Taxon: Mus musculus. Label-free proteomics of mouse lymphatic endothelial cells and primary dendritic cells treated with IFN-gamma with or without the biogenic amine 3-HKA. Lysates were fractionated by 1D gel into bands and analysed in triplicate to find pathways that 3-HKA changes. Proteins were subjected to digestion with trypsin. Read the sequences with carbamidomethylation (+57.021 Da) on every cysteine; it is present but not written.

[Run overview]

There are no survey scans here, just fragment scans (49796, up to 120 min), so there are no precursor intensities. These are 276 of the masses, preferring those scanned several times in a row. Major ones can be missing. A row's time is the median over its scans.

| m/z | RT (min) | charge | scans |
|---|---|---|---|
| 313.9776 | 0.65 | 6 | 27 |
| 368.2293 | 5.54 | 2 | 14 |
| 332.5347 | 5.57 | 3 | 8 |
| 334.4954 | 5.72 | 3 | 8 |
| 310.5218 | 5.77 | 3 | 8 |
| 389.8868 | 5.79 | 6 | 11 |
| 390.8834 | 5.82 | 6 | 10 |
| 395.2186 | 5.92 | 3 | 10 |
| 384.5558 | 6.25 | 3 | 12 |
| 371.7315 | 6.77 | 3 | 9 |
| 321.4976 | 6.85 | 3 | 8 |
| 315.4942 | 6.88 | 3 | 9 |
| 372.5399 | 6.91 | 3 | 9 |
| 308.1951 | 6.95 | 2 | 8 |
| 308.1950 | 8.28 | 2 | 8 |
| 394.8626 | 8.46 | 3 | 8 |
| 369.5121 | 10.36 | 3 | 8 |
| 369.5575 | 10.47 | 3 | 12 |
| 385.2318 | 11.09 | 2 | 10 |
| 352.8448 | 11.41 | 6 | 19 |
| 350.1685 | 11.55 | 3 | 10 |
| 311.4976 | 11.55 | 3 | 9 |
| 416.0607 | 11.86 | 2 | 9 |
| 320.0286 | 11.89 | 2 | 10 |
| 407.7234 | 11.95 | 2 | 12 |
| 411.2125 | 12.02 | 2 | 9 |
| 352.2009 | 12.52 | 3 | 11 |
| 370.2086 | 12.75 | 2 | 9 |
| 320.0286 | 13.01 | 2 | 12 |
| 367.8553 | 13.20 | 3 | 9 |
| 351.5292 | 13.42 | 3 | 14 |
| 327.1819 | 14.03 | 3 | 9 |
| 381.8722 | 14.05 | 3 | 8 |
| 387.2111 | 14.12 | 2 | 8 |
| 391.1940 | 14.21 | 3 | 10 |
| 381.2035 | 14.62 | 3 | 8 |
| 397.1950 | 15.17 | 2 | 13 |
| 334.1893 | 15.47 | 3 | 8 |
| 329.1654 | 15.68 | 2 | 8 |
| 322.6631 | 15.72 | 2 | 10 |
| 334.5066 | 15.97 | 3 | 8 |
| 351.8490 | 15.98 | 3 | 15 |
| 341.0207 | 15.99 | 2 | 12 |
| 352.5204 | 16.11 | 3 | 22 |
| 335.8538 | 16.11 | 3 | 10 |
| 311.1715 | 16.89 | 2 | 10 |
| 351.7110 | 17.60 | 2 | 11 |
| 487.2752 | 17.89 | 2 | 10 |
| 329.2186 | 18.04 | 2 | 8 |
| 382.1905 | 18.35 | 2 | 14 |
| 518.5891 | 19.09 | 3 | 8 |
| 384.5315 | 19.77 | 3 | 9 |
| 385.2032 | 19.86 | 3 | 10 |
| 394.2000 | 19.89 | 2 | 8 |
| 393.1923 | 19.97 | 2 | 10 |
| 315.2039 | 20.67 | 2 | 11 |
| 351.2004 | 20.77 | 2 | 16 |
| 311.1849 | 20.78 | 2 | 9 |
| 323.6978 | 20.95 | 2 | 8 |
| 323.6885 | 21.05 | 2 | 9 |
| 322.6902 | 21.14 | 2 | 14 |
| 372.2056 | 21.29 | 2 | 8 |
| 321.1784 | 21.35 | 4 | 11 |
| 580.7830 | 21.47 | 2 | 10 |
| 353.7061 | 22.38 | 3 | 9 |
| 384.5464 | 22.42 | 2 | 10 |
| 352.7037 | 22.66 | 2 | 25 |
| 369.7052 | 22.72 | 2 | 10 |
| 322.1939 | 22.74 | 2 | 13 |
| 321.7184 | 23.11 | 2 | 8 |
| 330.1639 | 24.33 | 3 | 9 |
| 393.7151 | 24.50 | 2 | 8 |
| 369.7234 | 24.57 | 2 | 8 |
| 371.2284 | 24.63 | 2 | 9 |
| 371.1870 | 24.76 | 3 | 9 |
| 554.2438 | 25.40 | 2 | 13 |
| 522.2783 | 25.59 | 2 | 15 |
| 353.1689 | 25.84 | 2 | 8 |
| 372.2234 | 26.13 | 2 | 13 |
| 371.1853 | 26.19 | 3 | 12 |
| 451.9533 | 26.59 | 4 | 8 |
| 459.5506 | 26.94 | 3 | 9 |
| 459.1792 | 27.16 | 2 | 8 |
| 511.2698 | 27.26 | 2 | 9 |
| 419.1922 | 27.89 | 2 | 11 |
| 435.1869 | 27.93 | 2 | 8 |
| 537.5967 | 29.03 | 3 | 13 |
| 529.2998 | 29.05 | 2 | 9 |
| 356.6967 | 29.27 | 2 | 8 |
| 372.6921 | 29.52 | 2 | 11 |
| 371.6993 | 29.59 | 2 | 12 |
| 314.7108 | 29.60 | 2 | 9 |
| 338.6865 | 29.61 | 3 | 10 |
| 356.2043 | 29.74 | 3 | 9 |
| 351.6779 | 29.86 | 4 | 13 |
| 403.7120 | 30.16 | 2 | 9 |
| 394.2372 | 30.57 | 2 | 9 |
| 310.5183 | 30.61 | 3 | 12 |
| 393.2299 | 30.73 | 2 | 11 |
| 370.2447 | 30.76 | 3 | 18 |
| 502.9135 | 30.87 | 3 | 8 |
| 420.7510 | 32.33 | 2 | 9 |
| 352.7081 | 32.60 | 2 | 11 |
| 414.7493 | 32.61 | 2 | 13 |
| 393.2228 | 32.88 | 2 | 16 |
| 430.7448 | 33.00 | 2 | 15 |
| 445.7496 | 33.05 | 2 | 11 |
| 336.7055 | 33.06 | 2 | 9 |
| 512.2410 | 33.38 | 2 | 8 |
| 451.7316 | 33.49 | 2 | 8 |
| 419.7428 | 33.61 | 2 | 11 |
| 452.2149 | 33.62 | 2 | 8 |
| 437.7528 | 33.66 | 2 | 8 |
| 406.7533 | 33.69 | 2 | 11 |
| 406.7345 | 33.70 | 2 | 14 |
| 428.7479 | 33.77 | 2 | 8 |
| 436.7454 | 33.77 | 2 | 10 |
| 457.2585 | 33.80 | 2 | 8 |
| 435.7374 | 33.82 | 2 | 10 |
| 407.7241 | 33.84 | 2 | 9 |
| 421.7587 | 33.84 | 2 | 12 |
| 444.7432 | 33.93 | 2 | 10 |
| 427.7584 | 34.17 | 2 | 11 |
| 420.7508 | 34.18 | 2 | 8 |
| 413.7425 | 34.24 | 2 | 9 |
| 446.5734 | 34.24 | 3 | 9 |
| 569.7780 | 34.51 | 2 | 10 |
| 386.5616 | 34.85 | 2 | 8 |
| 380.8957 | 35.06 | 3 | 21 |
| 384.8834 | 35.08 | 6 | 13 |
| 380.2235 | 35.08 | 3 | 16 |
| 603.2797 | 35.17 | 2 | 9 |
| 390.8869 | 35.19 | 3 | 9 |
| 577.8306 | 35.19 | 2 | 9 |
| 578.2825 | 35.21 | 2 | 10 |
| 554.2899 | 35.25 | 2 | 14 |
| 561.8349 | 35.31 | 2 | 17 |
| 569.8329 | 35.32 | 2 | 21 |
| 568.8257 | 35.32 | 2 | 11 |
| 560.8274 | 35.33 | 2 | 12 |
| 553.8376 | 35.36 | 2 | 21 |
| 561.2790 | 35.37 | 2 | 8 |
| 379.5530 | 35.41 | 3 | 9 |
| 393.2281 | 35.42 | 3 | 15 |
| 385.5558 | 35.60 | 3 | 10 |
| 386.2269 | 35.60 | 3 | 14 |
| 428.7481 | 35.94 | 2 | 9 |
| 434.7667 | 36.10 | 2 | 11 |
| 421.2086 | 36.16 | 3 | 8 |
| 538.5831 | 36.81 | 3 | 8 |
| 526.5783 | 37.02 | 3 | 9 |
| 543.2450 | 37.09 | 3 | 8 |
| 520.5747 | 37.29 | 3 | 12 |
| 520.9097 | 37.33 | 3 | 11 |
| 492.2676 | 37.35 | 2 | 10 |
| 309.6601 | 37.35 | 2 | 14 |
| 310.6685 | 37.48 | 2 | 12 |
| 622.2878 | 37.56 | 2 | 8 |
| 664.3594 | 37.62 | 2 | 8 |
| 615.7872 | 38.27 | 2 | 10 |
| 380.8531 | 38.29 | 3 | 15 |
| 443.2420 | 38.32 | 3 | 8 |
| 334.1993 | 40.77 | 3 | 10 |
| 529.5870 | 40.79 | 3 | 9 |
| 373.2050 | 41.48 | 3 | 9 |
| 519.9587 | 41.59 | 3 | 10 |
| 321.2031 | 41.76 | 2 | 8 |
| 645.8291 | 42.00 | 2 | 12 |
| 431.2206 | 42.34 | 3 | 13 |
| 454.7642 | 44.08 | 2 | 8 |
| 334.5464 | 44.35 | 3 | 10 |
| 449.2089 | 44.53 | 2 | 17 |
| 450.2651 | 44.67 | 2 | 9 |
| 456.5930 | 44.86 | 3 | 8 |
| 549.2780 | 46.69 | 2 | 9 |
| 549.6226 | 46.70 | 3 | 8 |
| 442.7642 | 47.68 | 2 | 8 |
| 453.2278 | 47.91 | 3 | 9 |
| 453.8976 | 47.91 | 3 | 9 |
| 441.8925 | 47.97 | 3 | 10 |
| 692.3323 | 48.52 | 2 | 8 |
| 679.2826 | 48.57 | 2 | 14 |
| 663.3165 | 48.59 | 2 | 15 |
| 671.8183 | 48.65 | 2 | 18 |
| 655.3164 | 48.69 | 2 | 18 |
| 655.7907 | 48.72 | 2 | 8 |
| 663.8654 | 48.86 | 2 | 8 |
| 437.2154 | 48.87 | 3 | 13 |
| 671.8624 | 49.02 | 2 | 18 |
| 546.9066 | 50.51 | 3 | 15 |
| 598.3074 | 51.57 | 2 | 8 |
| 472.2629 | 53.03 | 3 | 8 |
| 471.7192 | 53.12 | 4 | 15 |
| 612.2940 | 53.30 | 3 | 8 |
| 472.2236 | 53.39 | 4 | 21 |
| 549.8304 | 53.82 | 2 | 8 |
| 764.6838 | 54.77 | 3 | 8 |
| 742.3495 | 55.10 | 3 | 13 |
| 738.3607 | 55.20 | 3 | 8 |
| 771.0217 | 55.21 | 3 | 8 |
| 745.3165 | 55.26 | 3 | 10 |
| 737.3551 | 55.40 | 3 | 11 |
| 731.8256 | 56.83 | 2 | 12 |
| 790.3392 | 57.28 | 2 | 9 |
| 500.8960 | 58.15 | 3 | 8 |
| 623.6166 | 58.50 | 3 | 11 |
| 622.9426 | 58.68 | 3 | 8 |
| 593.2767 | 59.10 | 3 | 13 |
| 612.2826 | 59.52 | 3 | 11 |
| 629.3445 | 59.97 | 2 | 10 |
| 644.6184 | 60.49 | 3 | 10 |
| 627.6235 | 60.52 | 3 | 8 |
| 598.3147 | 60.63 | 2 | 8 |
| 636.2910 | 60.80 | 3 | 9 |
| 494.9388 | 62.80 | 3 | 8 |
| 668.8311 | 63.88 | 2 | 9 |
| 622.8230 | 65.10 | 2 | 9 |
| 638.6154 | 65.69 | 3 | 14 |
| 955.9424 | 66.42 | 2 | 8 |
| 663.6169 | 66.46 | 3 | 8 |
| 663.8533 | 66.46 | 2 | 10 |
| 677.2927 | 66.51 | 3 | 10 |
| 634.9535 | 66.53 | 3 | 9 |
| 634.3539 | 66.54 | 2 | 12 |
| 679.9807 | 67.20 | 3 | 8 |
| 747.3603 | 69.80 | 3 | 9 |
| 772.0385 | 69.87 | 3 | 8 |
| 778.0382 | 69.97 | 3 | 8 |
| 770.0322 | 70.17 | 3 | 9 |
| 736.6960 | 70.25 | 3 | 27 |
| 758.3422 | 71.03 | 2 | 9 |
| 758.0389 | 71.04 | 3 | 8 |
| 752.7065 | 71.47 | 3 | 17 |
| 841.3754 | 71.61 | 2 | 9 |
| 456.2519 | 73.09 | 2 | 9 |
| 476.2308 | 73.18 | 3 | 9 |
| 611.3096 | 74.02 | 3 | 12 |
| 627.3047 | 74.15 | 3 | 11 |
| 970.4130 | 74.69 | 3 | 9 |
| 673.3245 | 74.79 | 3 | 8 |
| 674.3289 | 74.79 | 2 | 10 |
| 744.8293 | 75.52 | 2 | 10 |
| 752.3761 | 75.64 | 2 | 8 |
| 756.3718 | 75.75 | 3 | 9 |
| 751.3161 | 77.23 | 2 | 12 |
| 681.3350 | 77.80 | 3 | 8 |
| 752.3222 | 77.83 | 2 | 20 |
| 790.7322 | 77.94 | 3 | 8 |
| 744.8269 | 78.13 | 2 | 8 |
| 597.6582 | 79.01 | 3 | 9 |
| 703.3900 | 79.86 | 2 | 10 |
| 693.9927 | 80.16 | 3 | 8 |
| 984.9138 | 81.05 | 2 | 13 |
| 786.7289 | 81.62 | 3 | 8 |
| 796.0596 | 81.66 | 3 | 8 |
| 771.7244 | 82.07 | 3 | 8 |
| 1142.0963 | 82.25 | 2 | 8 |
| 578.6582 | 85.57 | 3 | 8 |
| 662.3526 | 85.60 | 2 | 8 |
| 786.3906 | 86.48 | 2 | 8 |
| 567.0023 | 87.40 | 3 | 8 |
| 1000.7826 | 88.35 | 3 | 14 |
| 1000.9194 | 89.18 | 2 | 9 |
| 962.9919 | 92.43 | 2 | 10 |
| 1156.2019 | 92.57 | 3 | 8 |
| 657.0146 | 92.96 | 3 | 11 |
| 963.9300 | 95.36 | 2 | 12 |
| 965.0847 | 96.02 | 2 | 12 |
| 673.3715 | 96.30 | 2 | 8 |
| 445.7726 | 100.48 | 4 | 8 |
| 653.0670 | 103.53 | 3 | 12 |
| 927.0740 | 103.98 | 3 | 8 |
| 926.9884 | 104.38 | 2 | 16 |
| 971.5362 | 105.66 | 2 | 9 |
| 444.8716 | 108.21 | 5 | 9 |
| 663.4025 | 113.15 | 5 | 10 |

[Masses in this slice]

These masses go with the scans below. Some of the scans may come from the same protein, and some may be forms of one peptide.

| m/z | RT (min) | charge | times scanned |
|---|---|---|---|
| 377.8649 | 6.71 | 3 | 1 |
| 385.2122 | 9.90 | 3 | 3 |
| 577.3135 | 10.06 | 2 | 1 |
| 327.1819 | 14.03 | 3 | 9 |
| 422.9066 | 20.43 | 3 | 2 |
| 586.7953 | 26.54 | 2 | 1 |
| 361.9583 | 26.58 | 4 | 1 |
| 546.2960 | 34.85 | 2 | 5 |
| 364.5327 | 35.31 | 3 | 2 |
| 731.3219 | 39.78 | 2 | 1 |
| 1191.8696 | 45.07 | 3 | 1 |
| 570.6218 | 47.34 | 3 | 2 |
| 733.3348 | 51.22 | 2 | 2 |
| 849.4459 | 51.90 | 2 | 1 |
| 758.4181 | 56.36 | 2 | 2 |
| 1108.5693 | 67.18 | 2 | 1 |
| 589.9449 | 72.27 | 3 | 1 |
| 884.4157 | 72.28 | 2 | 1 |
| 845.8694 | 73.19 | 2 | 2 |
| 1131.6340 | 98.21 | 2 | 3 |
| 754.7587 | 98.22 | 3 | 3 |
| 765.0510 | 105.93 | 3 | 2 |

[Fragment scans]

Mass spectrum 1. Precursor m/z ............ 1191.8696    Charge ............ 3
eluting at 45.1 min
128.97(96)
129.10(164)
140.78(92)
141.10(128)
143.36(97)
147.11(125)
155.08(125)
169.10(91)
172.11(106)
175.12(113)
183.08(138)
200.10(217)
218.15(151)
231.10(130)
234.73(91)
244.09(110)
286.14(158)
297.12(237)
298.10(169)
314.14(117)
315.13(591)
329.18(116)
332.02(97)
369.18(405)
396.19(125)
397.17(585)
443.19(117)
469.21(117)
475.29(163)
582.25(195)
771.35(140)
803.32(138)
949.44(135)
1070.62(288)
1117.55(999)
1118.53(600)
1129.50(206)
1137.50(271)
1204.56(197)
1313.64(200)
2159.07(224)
Peptide call: QADVADQQTTELPAENGETENQSPASEEEKEAK, 0.90
Ions assigned:
129.10 → y1-H2O
141.10 → internal-PA-CO
147.11 → y1
169.10 → internal-PA
172.11 → a2
183.08 → b2-NH3
200.10 → b2
218.15 → y2
231.10 → internal-TE
286.14 → internal-ADV
297.12 → b3-H2O
298.10 → b3-NH3
315.13 → b3
329.18 → y3-H2O
396.19 → b4-H2O
397.17 → b4-NH3
443.19 → internal-ADQQ
475.29 → y4
582.25 → b6-H2O
949.44 → y8
1117.55 → y10
1137.50 → y21^2
1204.56 → y11

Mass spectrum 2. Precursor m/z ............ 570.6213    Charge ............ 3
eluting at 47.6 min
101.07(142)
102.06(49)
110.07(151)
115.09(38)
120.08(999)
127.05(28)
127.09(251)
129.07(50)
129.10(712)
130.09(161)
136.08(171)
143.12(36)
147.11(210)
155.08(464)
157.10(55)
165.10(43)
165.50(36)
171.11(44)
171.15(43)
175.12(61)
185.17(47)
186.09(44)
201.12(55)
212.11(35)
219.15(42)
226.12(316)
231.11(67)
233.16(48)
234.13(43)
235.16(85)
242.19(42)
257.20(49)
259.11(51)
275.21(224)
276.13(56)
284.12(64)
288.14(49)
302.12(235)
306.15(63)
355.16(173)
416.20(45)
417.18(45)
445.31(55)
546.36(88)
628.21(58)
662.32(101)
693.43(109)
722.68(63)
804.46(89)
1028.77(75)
Peptide call: [Delta:H(2)C(2)]-AGAESDGQFQFTGIKK, 0.90
Ions assigned:
101.07 → immonium Q
102.06 → immonium E
120.08 → immonium F
127.09 → a2
129.07 → internal-GA
129.10 → y1-H2O
130.09 → y1-NH3
143.12 → internal-GI-CO
147.11 → y1
155.08 → b2
171.11 → internal-GI
186.09 → internal-GQ
226.12 → b3
257.20 → y2-H2O
275.21 → y2
276.13 → internal-QF
288.14 → internal-FTG-H2O
306.15 → internal-FTG
355.16 → b4
445.31 → y4
546.36 → y5
693.43 → y6
804.46 → y7-NH3

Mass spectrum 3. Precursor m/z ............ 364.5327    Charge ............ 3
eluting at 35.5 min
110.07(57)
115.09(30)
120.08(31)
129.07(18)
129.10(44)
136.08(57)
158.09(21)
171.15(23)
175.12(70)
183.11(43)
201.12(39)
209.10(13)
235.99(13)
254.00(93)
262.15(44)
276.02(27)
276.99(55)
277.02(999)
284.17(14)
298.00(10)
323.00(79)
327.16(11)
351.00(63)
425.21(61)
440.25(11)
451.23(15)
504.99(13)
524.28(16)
Peptide call: TPQIQVYSR, 0.90
Ions assigned:
136.08 → immonium Y
158.09 → y1-NH3
175.12 → y1
262.15 → y2
327.16 → b3
425.21 → y3
440.25 → b4
524.28 → y4

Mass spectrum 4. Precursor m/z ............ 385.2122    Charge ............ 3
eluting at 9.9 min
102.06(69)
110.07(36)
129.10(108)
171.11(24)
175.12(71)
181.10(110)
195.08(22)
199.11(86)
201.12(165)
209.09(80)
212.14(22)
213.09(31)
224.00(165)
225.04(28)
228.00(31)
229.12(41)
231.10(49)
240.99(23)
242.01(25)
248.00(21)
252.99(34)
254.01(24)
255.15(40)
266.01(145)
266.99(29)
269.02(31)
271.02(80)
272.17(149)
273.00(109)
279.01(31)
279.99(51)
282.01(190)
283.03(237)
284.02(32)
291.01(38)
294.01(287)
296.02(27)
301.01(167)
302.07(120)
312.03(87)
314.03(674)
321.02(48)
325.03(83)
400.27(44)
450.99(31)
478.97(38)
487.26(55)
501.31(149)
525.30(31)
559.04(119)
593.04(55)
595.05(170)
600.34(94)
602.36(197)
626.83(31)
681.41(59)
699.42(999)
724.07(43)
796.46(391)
Peptide call: VEEPPTTKPR, 0.99
Ions assigned:
102.06 → immonium E
175.12 → y1
201.12 → a2
229.12 → b2
255.15 → y2-NH3
272.17 → y2
400.27 → y3
501.31 → y4
525.30 → internal-PPTTK
602.36 → y5
681.41 → y6-H2O
699.42 → y6
796.46 → y7

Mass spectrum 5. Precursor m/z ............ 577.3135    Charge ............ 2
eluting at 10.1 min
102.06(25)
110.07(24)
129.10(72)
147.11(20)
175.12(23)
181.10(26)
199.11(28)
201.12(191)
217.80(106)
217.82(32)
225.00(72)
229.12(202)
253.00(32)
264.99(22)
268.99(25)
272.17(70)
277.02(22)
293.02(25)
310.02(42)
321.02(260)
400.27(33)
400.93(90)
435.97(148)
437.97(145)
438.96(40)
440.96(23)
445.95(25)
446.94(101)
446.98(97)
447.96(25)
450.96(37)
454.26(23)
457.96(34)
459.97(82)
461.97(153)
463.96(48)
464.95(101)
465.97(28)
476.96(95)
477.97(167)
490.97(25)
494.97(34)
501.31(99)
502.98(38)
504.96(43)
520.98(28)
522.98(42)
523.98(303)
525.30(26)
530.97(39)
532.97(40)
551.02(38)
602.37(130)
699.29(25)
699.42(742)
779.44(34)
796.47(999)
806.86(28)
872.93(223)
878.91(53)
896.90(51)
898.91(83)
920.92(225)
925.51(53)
The same neutral mass as scan 4, in a different charge state and at about the same time. Shared peaks include that scan's b2, y1, y2, y3, y4, y5, y6 and y7.
Peptide call: VEEPPTTKPR, 0.99
Ions assigned:
102.06 → immonium E
175.12 → y1
181.10 → internal-PT-H2O
199.11 → internal-PT
201.12 → a2
229.12 → b2
272.17 → y2
400.27 → y3
454.26 → y8-H2O^2
501.31 → y4
525.30 → internal-PPTTK
602.37 → y5
699.42 → y6
779.44 → y7-NH3
796.47 → y7
925.51 → y8

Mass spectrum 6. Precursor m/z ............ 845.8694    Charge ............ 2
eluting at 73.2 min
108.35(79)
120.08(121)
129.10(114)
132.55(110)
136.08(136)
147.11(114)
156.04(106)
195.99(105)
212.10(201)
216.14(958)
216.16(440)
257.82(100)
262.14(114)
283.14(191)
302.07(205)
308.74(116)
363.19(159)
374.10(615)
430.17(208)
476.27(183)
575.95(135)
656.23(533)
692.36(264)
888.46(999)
Peptide call: [Gln->pyro-Glu]-QDM[Oxidation]PNAM[Oxidation]PVSELTDK, 0.99
Ions assigned:
129.10 → y1-H2O
147.11 → y1
212.10 → internal-PN
262.14 → y2
283.14 → internal-PNA
363.19 → y3
374.10 → b3
430.17 → internal-M[Oxidation]PNA
476.27 → y4
656.23 → b6
692.36 → y6
888.46 → y8

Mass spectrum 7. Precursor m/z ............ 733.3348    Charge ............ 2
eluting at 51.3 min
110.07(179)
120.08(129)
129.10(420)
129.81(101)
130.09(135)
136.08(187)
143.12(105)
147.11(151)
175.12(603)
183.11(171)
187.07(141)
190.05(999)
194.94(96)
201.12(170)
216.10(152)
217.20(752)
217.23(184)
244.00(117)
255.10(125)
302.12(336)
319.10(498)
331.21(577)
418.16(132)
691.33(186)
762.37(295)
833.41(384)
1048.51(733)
Peptide call: [Acetyl]-M[Oxidation]EVSQAASGTDGVR, 0.99
Ions assigned:
175.12 → y1
190.05 → b1
216.10 → internal-SQ
255.10 → b2-CH4SO
319.10 → b2
331.21 → y3
418.16 → b3
691.33 → y7
762.37 → y8
833.41 → y9
1048.51 → y11

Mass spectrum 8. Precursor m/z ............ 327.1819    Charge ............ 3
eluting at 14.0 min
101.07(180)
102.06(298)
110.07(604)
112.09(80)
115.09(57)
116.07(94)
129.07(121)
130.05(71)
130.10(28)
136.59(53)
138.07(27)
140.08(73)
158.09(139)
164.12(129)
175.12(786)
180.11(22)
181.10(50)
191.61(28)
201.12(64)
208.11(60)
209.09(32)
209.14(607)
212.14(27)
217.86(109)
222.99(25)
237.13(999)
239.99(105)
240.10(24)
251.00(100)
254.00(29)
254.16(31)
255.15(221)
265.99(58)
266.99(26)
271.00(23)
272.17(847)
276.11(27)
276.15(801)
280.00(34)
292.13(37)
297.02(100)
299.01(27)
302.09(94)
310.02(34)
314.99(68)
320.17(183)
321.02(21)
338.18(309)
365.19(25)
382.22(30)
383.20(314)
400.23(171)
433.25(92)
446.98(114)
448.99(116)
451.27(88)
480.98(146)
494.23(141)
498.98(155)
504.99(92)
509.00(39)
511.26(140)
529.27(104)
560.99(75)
Peptide call: SLLHEQPR, 0.95
Ions assigned:
101.07 → immonium Q
102.06 → immonium E
110.07 → immonium H
112.09 → immonium R-NH3
136.59 → y2^2
158.09 → y1-NH3
175.12 → y1
201.12 → b2
254.16 → y2-H2O
255.15 → y2-NH3
272.17 → y2
383.20 → y3-NH3
400.23 → y3
433.25 → b4-H2O
451.27 → b4
511.26 → y4-H2O
529.27 → y4

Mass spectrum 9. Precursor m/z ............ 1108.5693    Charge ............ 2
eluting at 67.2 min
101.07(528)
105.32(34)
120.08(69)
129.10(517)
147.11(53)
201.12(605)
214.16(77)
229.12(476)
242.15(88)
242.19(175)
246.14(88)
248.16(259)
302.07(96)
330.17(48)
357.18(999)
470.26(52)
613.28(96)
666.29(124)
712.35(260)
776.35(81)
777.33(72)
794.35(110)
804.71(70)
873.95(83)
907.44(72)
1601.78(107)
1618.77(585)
Peptide call: DLQIKPGESLEVIQSTDDTK, 0.90
Ions assigned:
101.07 → immonium Q
129.10 → y1-H2O
147.11 → y1
201.12 → a2
214.16 → internal-LQ-CO
229.12 → b2
242.15 → internal-LQ
242.19 → internal-IK
248.16 → y2
357.18 → b3
470.26 → b4
613.28 → internal-PGESLE
666.29 → y6
776.35 → y7-H2O
777.33 → y7-NH3
794.35 → y7
873.95 → y16^2
907.44 → y8
1601.78 → y15-NH3
1618.77 → y15

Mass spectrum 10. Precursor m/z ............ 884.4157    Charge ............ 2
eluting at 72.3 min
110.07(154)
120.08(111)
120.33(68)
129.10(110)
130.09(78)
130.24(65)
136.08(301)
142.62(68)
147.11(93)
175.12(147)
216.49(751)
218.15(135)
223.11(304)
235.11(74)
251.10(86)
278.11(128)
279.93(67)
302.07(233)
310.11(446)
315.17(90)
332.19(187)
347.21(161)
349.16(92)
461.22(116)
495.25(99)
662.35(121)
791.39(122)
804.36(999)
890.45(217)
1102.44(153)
Peptide call: SYLDDFHVESIDTAR, 0.90
Ions assigned:
110.07 → immonium H
120.08 → immonium F
136.08 → immonium Y
175.12 → y1
223.11 → a2
251.10 → b2
347.21 → y3
662.35 → y6
791.39 → y7
890.45 → y8

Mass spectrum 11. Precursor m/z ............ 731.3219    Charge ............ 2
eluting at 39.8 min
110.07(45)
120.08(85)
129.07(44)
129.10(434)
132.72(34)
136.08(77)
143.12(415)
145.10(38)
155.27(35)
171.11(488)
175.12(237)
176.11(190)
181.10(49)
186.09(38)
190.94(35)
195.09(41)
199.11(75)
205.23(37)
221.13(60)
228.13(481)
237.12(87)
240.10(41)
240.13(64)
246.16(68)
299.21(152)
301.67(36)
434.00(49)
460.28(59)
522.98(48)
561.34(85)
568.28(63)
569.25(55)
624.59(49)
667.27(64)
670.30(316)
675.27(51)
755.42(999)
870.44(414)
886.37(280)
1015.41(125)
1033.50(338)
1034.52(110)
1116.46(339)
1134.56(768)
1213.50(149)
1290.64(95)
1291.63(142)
Peptide call: FTPTETDTYACR, 0.99
Ions assigned:
120.08 → immonium F
136.08 → immonium Y
175.12 → y1
221.13 → a2
569.25 → y4
670.30 → y5
886.37 → y7
1015.41 → y8
1116.46 → y9
1213.50 → y10

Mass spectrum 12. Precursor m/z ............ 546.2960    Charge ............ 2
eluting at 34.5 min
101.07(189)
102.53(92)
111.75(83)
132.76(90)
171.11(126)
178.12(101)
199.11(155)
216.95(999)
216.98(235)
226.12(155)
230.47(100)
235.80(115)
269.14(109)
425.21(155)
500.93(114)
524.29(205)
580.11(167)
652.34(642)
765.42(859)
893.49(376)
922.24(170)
Peptide call: TPQIQVYSR, 0.99
Ions assigned:
101.07 → immonium Q
171.11 → a2
199.11 → b2
226.12 → internal-PQ
425.21 → y3
524.29 → y4
652.34 → y5
765.42 → y6
893.49 → y7

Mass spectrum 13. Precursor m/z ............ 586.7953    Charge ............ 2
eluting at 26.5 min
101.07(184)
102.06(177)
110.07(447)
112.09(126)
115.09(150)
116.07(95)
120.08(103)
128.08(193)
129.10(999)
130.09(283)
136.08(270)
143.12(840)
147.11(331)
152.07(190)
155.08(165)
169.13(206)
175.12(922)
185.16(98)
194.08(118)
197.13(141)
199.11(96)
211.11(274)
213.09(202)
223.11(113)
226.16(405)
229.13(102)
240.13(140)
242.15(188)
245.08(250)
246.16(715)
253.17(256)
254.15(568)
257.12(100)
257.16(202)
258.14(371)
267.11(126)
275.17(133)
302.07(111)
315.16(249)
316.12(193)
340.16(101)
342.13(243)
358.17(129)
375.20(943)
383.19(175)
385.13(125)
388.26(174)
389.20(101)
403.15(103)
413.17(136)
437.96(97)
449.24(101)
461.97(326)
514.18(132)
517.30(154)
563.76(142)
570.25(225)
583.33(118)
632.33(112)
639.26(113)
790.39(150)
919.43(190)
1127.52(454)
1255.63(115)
Peptide call: [Delta:H(2)C(2)]-VQESADELQK, 0.90
Ions assigned:
101.07 → immonium Q
102.06 → immonium E
129.10 → y1-H2O
130.09 → y1-NH3
147.11 → y1
226.16 → a2
254.15 → b2
257.16 → y2-H2O
258.14 → y2-NH3
275.17 → y2
316.12 → internal-ADE
383.19 → b3
388.26 → y3
403.15 → internal-ESAD
517.30 → y4
632.33 → y5
639.26 → b6-NH3
790.39 → y7
919.43 → y8

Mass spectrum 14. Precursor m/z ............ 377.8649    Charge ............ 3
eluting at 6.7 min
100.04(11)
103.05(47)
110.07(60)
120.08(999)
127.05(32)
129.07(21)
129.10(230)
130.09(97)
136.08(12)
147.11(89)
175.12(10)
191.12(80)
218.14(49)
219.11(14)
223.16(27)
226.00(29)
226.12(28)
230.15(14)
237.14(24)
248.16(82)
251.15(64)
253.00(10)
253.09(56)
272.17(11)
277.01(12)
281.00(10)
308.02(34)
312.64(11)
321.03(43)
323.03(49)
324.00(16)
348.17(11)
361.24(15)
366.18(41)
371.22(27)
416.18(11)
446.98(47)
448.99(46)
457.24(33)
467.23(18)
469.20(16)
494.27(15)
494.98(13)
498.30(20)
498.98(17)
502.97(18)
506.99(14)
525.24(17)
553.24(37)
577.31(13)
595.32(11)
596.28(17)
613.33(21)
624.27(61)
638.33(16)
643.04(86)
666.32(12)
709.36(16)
Peptide call: FAGDKDHLTK, 0.99
Ions assigned:
110.07 → immonium H
120.08 → immonium F
129.07 → internal-AG
129.10 → y1-H2O
130.09 → y1-NH3
147.11 → y1
191.12 → a2
219.11 → b2
223.16 → internal-HL-CO
230.15 → y2-H2O
248.16 → y2
251.15 → internal-HL
253.09 → internal-DH
361.24 → y3
366.18 → internal-DHL
371.22 → y6^2
416.18 → internal-GDKD
457.24 → y8^2
467.23 → internal-DHLT
494.27 → internal-KDHL
498.30 → y4
595.32 → y5-H2O
613.33 → y5

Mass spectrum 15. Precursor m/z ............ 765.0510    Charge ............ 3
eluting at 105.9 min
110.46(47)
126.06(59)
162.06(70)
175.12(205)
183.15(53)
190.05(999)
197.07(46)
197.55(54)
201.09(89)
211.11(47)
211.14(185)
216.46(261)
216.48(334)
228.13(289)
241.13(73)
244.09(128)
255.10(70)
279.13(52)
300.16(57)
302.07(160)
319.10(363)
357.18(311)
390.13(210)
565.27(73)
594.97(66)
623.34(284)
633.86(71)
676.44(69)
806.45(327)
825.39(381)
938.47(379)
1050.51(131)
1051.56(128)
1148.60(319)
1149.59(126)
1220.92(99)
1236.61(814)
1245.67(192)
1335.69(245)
Peptide call: [Acetyl]-M[Oxidation]EAVLNELVSVEDLKNFER, 0.99
Ions assigned:
162.06 → a1
175.12 → y1
190.05 → b1
201.09 → internal-EA
228.13 → internal-LN
244.09 → internal-NE
255.10 → b2-CH4SO
319.10 → b2
357.18 → internal-LNE
390.13 → b3
565.27 → y4
806.45 → y6
1050.51 → y8
1149.59 → y9
1236.61 → y10
1335.69 → y11

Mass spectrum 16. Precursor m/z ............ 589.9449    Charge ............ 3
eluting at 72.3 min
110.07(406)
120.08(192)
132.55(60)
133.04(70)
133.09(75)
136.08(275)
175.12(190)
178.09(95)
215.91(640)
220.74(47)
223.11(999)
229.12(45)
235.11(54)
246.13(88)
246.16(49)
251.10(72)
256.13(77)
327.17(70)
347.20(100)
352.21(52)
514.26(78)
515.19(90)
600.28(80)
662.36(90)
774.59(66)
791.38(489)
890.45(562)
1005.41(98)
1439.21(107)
Same neutral mass as scan 10, in a different charge state and at about the same time. Recurring here: that scan's b2, y1, y3, y6, y7 and y8.
Peptide call: SYLDDFHVESIDTAR, 0.99
Ions assigned:
110.07 → immonium H
120.08 → immonium F
136.08 → immonium Y
175.12 → y1
223.11 → a2
229.12 → internal-LD
246.16 → y2
251.10 → b2
347.20 → y3
514.26 → y9^2
515.19 → internal-DDFH
662.36 → y6
791.38 → y7
890.45 → y8

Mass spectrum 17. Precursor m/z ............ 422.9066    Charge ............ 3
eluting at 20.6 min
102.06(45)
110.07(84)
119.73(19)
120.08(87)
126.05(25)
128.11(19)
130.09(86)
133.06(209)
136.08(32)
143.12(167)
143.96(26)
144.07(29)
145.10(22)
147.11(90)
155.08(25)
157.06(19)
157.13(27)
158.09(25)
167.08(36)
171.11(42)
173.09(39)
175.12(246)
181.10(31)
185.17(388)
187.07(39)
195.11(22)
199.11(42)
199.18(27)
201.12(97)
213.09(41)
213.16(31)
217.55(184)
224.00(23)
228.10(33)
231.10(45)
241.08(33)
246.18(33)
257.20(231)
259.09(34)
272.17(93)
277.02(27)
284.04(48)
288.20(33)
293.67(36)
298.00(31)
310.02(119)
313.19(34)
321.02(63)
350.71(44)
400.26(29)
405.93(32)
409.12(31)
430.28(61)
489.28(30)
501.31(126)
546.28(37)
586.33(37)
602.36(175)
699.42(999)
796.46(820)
Compared with scan 4, the neutral mass is about 113.08 Da heavier. Shared peaks include scan 4's y1, y2, y3, y4, y5, y6 and y7.
Peptide call: LVEEPPTTKPR, 0.99
Ions assigned:
102.06 → immonium E
158.09 → y1-NH3
171.11 → internal-PT-CO
175.12 → y1
181.10 → internal-PT-H2O
185.17 → a2
195.11 → internal-PP
199.11 → internal-PT
213.16 → b2
231.10 → internal-EE-CO
241.08 → internal-EE-H2O
259.09 → internal-EE
272.17 → y2
400.26 → y3
501.31 → y4
602.36 → y5
699.42 → y6
796.46 → y7

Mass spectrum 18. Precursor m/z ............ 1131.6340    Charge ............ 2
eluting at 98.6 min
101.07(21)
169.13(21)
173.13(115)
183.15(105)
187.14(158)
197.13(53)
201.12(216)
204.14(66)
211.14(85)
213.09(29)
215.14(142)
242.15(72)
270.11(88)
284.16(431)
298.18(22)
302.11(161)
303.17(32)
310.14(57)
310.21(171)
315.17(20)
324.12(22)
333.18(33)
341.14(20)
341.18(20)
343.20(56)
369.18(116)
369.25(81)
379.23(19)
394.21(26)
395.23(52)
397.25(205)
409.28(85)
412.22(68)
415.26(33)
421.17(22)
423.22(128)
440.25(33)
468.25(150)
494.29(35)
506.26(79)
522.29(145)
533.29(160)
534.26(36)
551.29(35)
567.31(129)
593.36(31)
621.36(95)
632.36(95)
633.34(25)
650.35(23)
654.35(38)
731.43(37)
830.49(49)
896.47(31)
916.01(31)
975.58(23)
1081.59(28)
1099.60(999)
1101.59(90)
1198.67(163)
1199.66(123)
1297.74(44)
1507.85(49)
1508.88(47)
Peptide call: SLTIQPDPIVVPGDVVVSLEGK, 0.99
Ions assigned:
101.07 → immonium Q
169.13 → internal-VP-CO
173.13 → a2
183.15 → internal-PI-CO
187.14 → internal-LT-CO
197.13 → internal-VP
201.12 → b2
204.14 → y2
211.14 → internal-PI
213.09 → internal-PD
215.14 → internal-LT
242.15 → internal-IQ
270.11 → internal-PGD
284.16 → b3-H2O
310.14 → internal-PDP
310.21 → internal-PIV
315.17 → y3-H2O
333.18 → y3
343.20 → internal-TIQ
369.18 → internal-VPGD
397.25 → b4-H2O
409.28 → internal-PIVV
415.26 → b4
423.22 → internal-PDPI
440.25 → internal-TIQP
468.25 → internal-PGDVV
522.29 → internal-PDPIV
533.29 → y5
567.31 → internal-PGDVVV
621.36 → internal-PDPIVV
632.36 → y6
731.43 → y7
830.49 → y8
916.01 → y18-NH3^2
1081.59 → y11-H2O
1099.60 → y11
1198.67 → y12
1297.74 → y13

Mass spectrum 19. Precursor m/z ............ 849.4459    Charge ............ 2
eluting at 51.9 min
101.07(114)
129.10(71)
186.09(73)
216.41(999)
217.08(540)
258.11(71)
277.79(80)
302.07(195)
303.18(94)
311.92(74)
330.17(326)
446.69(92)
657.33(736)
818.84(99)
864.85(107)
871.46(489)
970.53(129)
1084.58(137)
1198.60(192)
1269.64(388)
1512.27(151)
Peptide call: SELVANNVTLPAGEQR, 0.99
Ions assigned:
101.07 → immonium Q
186.09 → internal-AN
217.08 → b2
258.11 → internal-EQ
303.18 → y2
330.17 → b3
657.33 → y6
871.46 → y8
970.53 → y9
1084.58 → y10
1198.60 → y11
1269.64 → y12

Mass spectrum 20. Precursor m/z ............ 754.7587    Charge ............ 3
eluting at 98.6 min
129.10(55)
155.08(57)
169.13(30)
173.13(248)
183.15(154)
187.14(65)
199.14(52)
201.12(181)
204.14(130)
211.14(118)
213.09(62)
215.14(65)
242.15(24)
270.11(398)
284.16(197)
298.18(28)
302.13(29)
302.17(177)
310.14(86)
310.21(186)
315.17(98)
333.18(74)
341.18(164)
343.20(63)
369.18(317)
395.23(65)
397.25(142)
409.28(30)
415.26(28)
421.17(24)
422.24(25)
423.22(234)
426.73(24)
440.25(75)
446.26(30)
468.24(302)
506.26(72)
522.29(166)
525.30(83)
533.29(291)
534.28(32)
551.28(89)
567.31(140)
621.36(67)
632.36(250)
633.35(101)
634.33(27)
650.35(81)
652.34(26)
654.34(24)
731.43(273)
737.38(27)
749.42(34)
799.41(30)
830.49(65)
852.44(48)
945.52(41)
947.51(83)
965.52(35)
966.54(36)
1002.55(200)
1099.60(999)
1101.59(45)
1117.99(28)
The same neutral mass as scan 18, in a different charge state and at about the same time. Shared peaks include scan 18's b4, y2, y3, y5, y6, y7, y8 and y11.
Peptide call: SLTIQPDPIVVPGDVVVSLEGK, 0.99
Ions assigned:
129.10 → y1-H2O
155.08 → internal-PG
173.13 → a2
183.15 → internal-PI-CO
187.14 → internal-LT-CO
199.14 → internal-VV
201.12 → b2
204.14 → y2
211.14 → internal-PI
213.09 → internal-PD
215.14 → internal-LT
242.15 → internal-IQ
270.11 → internal-PGD
284.16 → b3-H2O
302.17 → b3
310.14 → internal-PDP
310.21 → internal-PIV
315.17 → y3-H2O
333.18 → y3
343.20 → internal-TIQ
369.18 → internal-VPGD
397.25 → b4-H2O
409.28 → internal-PIVV
415.26 → b4
423.22 → internal-PDPI
440.25 → internal-TIQP
446.26 → y4
468.24 → internal-PGDVV
522.29 → internal-PDPIV
525.30 → b5-H2O
533.29 → y5
567.31 → internal-PGDVVV
621.36 → internal-PDPIVV
632.36 → y6
731.43 → y7
737.38 → b7-H2O
830.49 → y8
852.44 → b8
945.52 → y9
947.51 → b9-H2O
965.52 → b9
1002.55 → y10
1099.60 → y11

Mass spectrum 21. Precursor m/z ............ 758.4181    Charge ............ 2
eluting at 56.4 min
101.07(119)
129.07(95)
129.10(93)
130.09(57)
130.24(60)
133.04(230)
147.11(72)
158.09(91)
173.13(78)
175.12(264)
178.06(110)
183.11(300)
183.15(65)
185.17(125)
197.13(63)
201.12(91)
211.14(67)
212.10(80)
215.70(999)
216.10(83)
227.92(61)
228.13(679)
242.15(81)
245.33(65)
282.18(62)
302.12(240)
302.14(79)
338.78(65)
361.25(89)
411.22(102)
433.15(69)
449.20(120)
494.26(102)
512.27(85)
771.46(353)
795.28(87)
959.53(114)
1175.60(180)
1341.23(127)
Peptide call: GAVISESTPIAETIK, 0.99
Ions assigned:
101.07 → a2
129.07 → b2
129.10 → y1-H2O
130.09 → y1-NH3
147.11 → y1
228.13 → b3
282.18 → internal-PIA
361.25 → y3
512.27 → internal-PIAET
771.46 → y7
959.53 → y9
1175.60 → y11

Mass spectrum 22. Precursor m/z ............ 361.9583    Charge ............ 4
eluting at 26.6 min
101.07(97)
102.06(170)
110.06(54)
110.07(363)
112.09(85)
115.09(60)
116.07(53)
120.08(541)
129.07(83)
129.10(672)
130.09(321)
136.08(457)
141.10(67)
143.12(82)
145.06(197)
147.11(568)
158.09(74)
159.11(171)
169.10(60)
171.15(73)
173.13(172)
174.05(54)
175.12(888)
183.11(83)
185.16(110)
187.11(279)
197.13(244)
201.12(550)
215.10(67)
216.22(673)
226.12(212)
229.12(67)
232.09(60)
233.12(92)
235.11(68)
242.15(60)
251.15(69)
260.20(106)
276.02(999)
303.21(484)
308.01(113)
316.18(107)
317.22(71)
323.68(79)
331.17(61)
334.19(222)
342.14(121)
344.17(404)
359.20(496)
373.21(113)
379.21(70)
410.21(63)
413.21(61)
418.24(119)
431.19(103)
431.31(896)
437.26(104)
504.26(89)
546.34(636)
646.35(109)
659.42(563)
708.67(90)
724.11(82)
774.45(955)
Peptide call: VSGSQIVDIDKRK, 0.99
Ions assigned:
101.07 → immonium Q
112.09 → immonium R-NH3
129.10 → y1-H2O
130.09 → y1-NH3
147.11 → y1
159.11 → a2
169.10 → b2-H2O
187.11 → b2
226.12 → b3-H2O
232.09 → internal-SGS
303.21 → y2
379.21 → y6-NH3^2
431.31 → y3
437.26 → y7^2
546.34 → y4
659.42 → y5
774.45 → y6

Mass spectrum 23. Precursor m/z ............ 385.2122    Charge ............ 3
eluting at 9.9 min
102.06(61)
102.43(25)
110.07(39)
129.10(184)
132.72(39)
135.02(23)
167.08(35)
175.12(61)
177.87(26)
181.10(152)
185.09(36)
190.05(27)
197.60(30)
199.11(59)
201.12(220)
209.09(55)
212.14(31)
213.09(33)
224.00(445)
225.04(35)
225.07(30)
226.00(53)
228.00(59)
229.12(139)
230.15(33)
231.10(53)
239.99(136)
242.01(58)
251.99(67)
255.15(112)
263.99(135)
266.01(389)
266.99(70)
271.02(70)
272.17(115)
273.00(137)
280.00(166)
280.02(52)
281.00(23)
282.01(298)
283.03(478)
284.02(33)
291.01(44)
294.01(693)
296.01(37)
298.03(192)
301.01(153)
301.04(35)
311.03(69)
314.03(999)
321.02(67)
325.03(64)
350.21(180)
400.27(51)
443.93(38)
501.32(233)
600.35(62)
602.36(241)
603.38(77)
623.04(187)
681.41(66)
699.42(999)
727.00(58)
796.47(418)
Same precursor as scan 4 and at about the same time. Shared peaks include that scan's b2, y1, y2, y3, y4, y5, y6 and y7.
Peptide call: VEEPPTTKPR, 0.99
Ions assigned:
102.06 → immonium E
175.12 → y1
201.12 → a2
229.12 → b2
255.15 → y2-NH3
272.17 → y2
350.21 → y6^2
400.27 → y3
501.32 → y4
602.36 → y5
681.41 → y6-H2O
699.42 → y6
796.47 → y7

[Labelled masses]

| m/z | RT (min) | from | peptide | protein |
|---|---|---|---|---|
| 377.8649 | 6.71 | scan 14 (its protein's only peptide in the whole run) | FAGDKDHLTK | S100a10 (rests on one peptide) |
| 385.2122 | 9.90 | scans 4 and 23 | VEEPPTTKPR | Rab32 |
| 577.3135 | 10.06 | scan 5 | VEEPPTTKPR | Rab32 |
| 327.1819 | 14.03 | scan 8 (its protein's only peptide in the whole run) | SLLHEQPR | Klhl22 (rests on one peptide) |
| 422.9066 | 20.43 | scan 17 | LVEEPPTTKPR | Rab32 |
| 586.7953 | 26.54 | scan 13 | [Delta:H(2)C(2)]-VQESADELQK | Arf5 |
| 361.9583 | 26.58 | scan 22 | VSGSQIVDIDKRK | Gabarapl2 |
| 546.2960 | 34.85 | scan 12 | TPQIQVYSR | B2m |
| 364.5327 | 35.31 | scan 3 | TPQIQVYSR | B2m |
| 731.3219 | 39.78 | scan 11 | FTPTETDTYACR | B2m |
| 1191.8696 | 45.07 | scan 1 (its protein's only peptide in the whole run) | QADVADQQTTELPAENGETENQSPASEEEKEAK | Hmgn1 (rests on one peptide) |
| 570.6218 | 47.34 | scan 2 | [Delta:H(2)C(2)]-AGAESDGQFQFTGIKK | Atp5mk |
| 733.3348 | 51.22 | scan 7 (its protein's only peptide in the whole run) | [Acetyl]-M[Oxidation]EVSQAASGTDGVR | Arln (rests on one peptide) |
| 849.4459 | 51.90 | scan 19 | SELVANNVTLPAGEQR | Tmpo |
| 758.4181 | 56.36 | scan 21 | GAVISESTPIAETIK | Tmpo |
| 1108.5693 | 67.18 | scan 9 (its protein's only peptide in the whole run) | DLQIKPGESLEVIQSTDDTK | Fyb1 (rests on one peptide) |
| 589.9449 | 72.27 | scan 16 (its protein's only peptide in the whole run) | SYLDDFHVESIDTAR | Bcl2a1 (rests on one peptide) |
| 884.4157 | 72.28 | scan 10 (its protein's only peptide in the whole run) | SYLDDFHVESIDTAR | Bcl2a1 (rests on one peptide) |
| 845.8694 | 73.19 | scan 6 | [Gln->pyro-Glu]-QDM[Oxidation]PNAM[Oxidation]PVSELTDK | Arf5 |
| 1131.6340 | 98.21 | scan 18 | SLTIQPDPIVVPGDVVVSLEGK | Gm2a |
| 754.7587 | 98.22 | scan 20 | SLTIQPDPIVVPGDVVVSLEGK | Gm2a |
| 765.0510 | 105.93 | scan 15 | [Acetyl]-M[Oxidation]EAVLNELVSVEDLKNFER | Fis1 |

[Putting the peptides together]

- Scans 3, 11 and 12: 2 peptides of Beta-2-microglobulin (B2m, P01887). These scans cover residues 24-32 and 90-101 of its 119 residues.
- Scans 4, 5, 17 and 23: 2 peptides of Ras-related protein Rab-32 (Rab32, Q9CZE3). These scans cover residues 209-219 of its 223 residues.
- Scans 6 and 13: 2 peptides of ADP-ribosylation factor 5 (Arf5, P84084). These scans cover residues 100-109 and 128-142 of its 180 residues.
- Scans 19 and 21: 2 peptides of Lamina-associated polypeptide 2, isoforms beta/delta/epsilon/gamma (Tmpo, Q61029). These scans cover residues 18-33 and 271-285 of its 452 residues.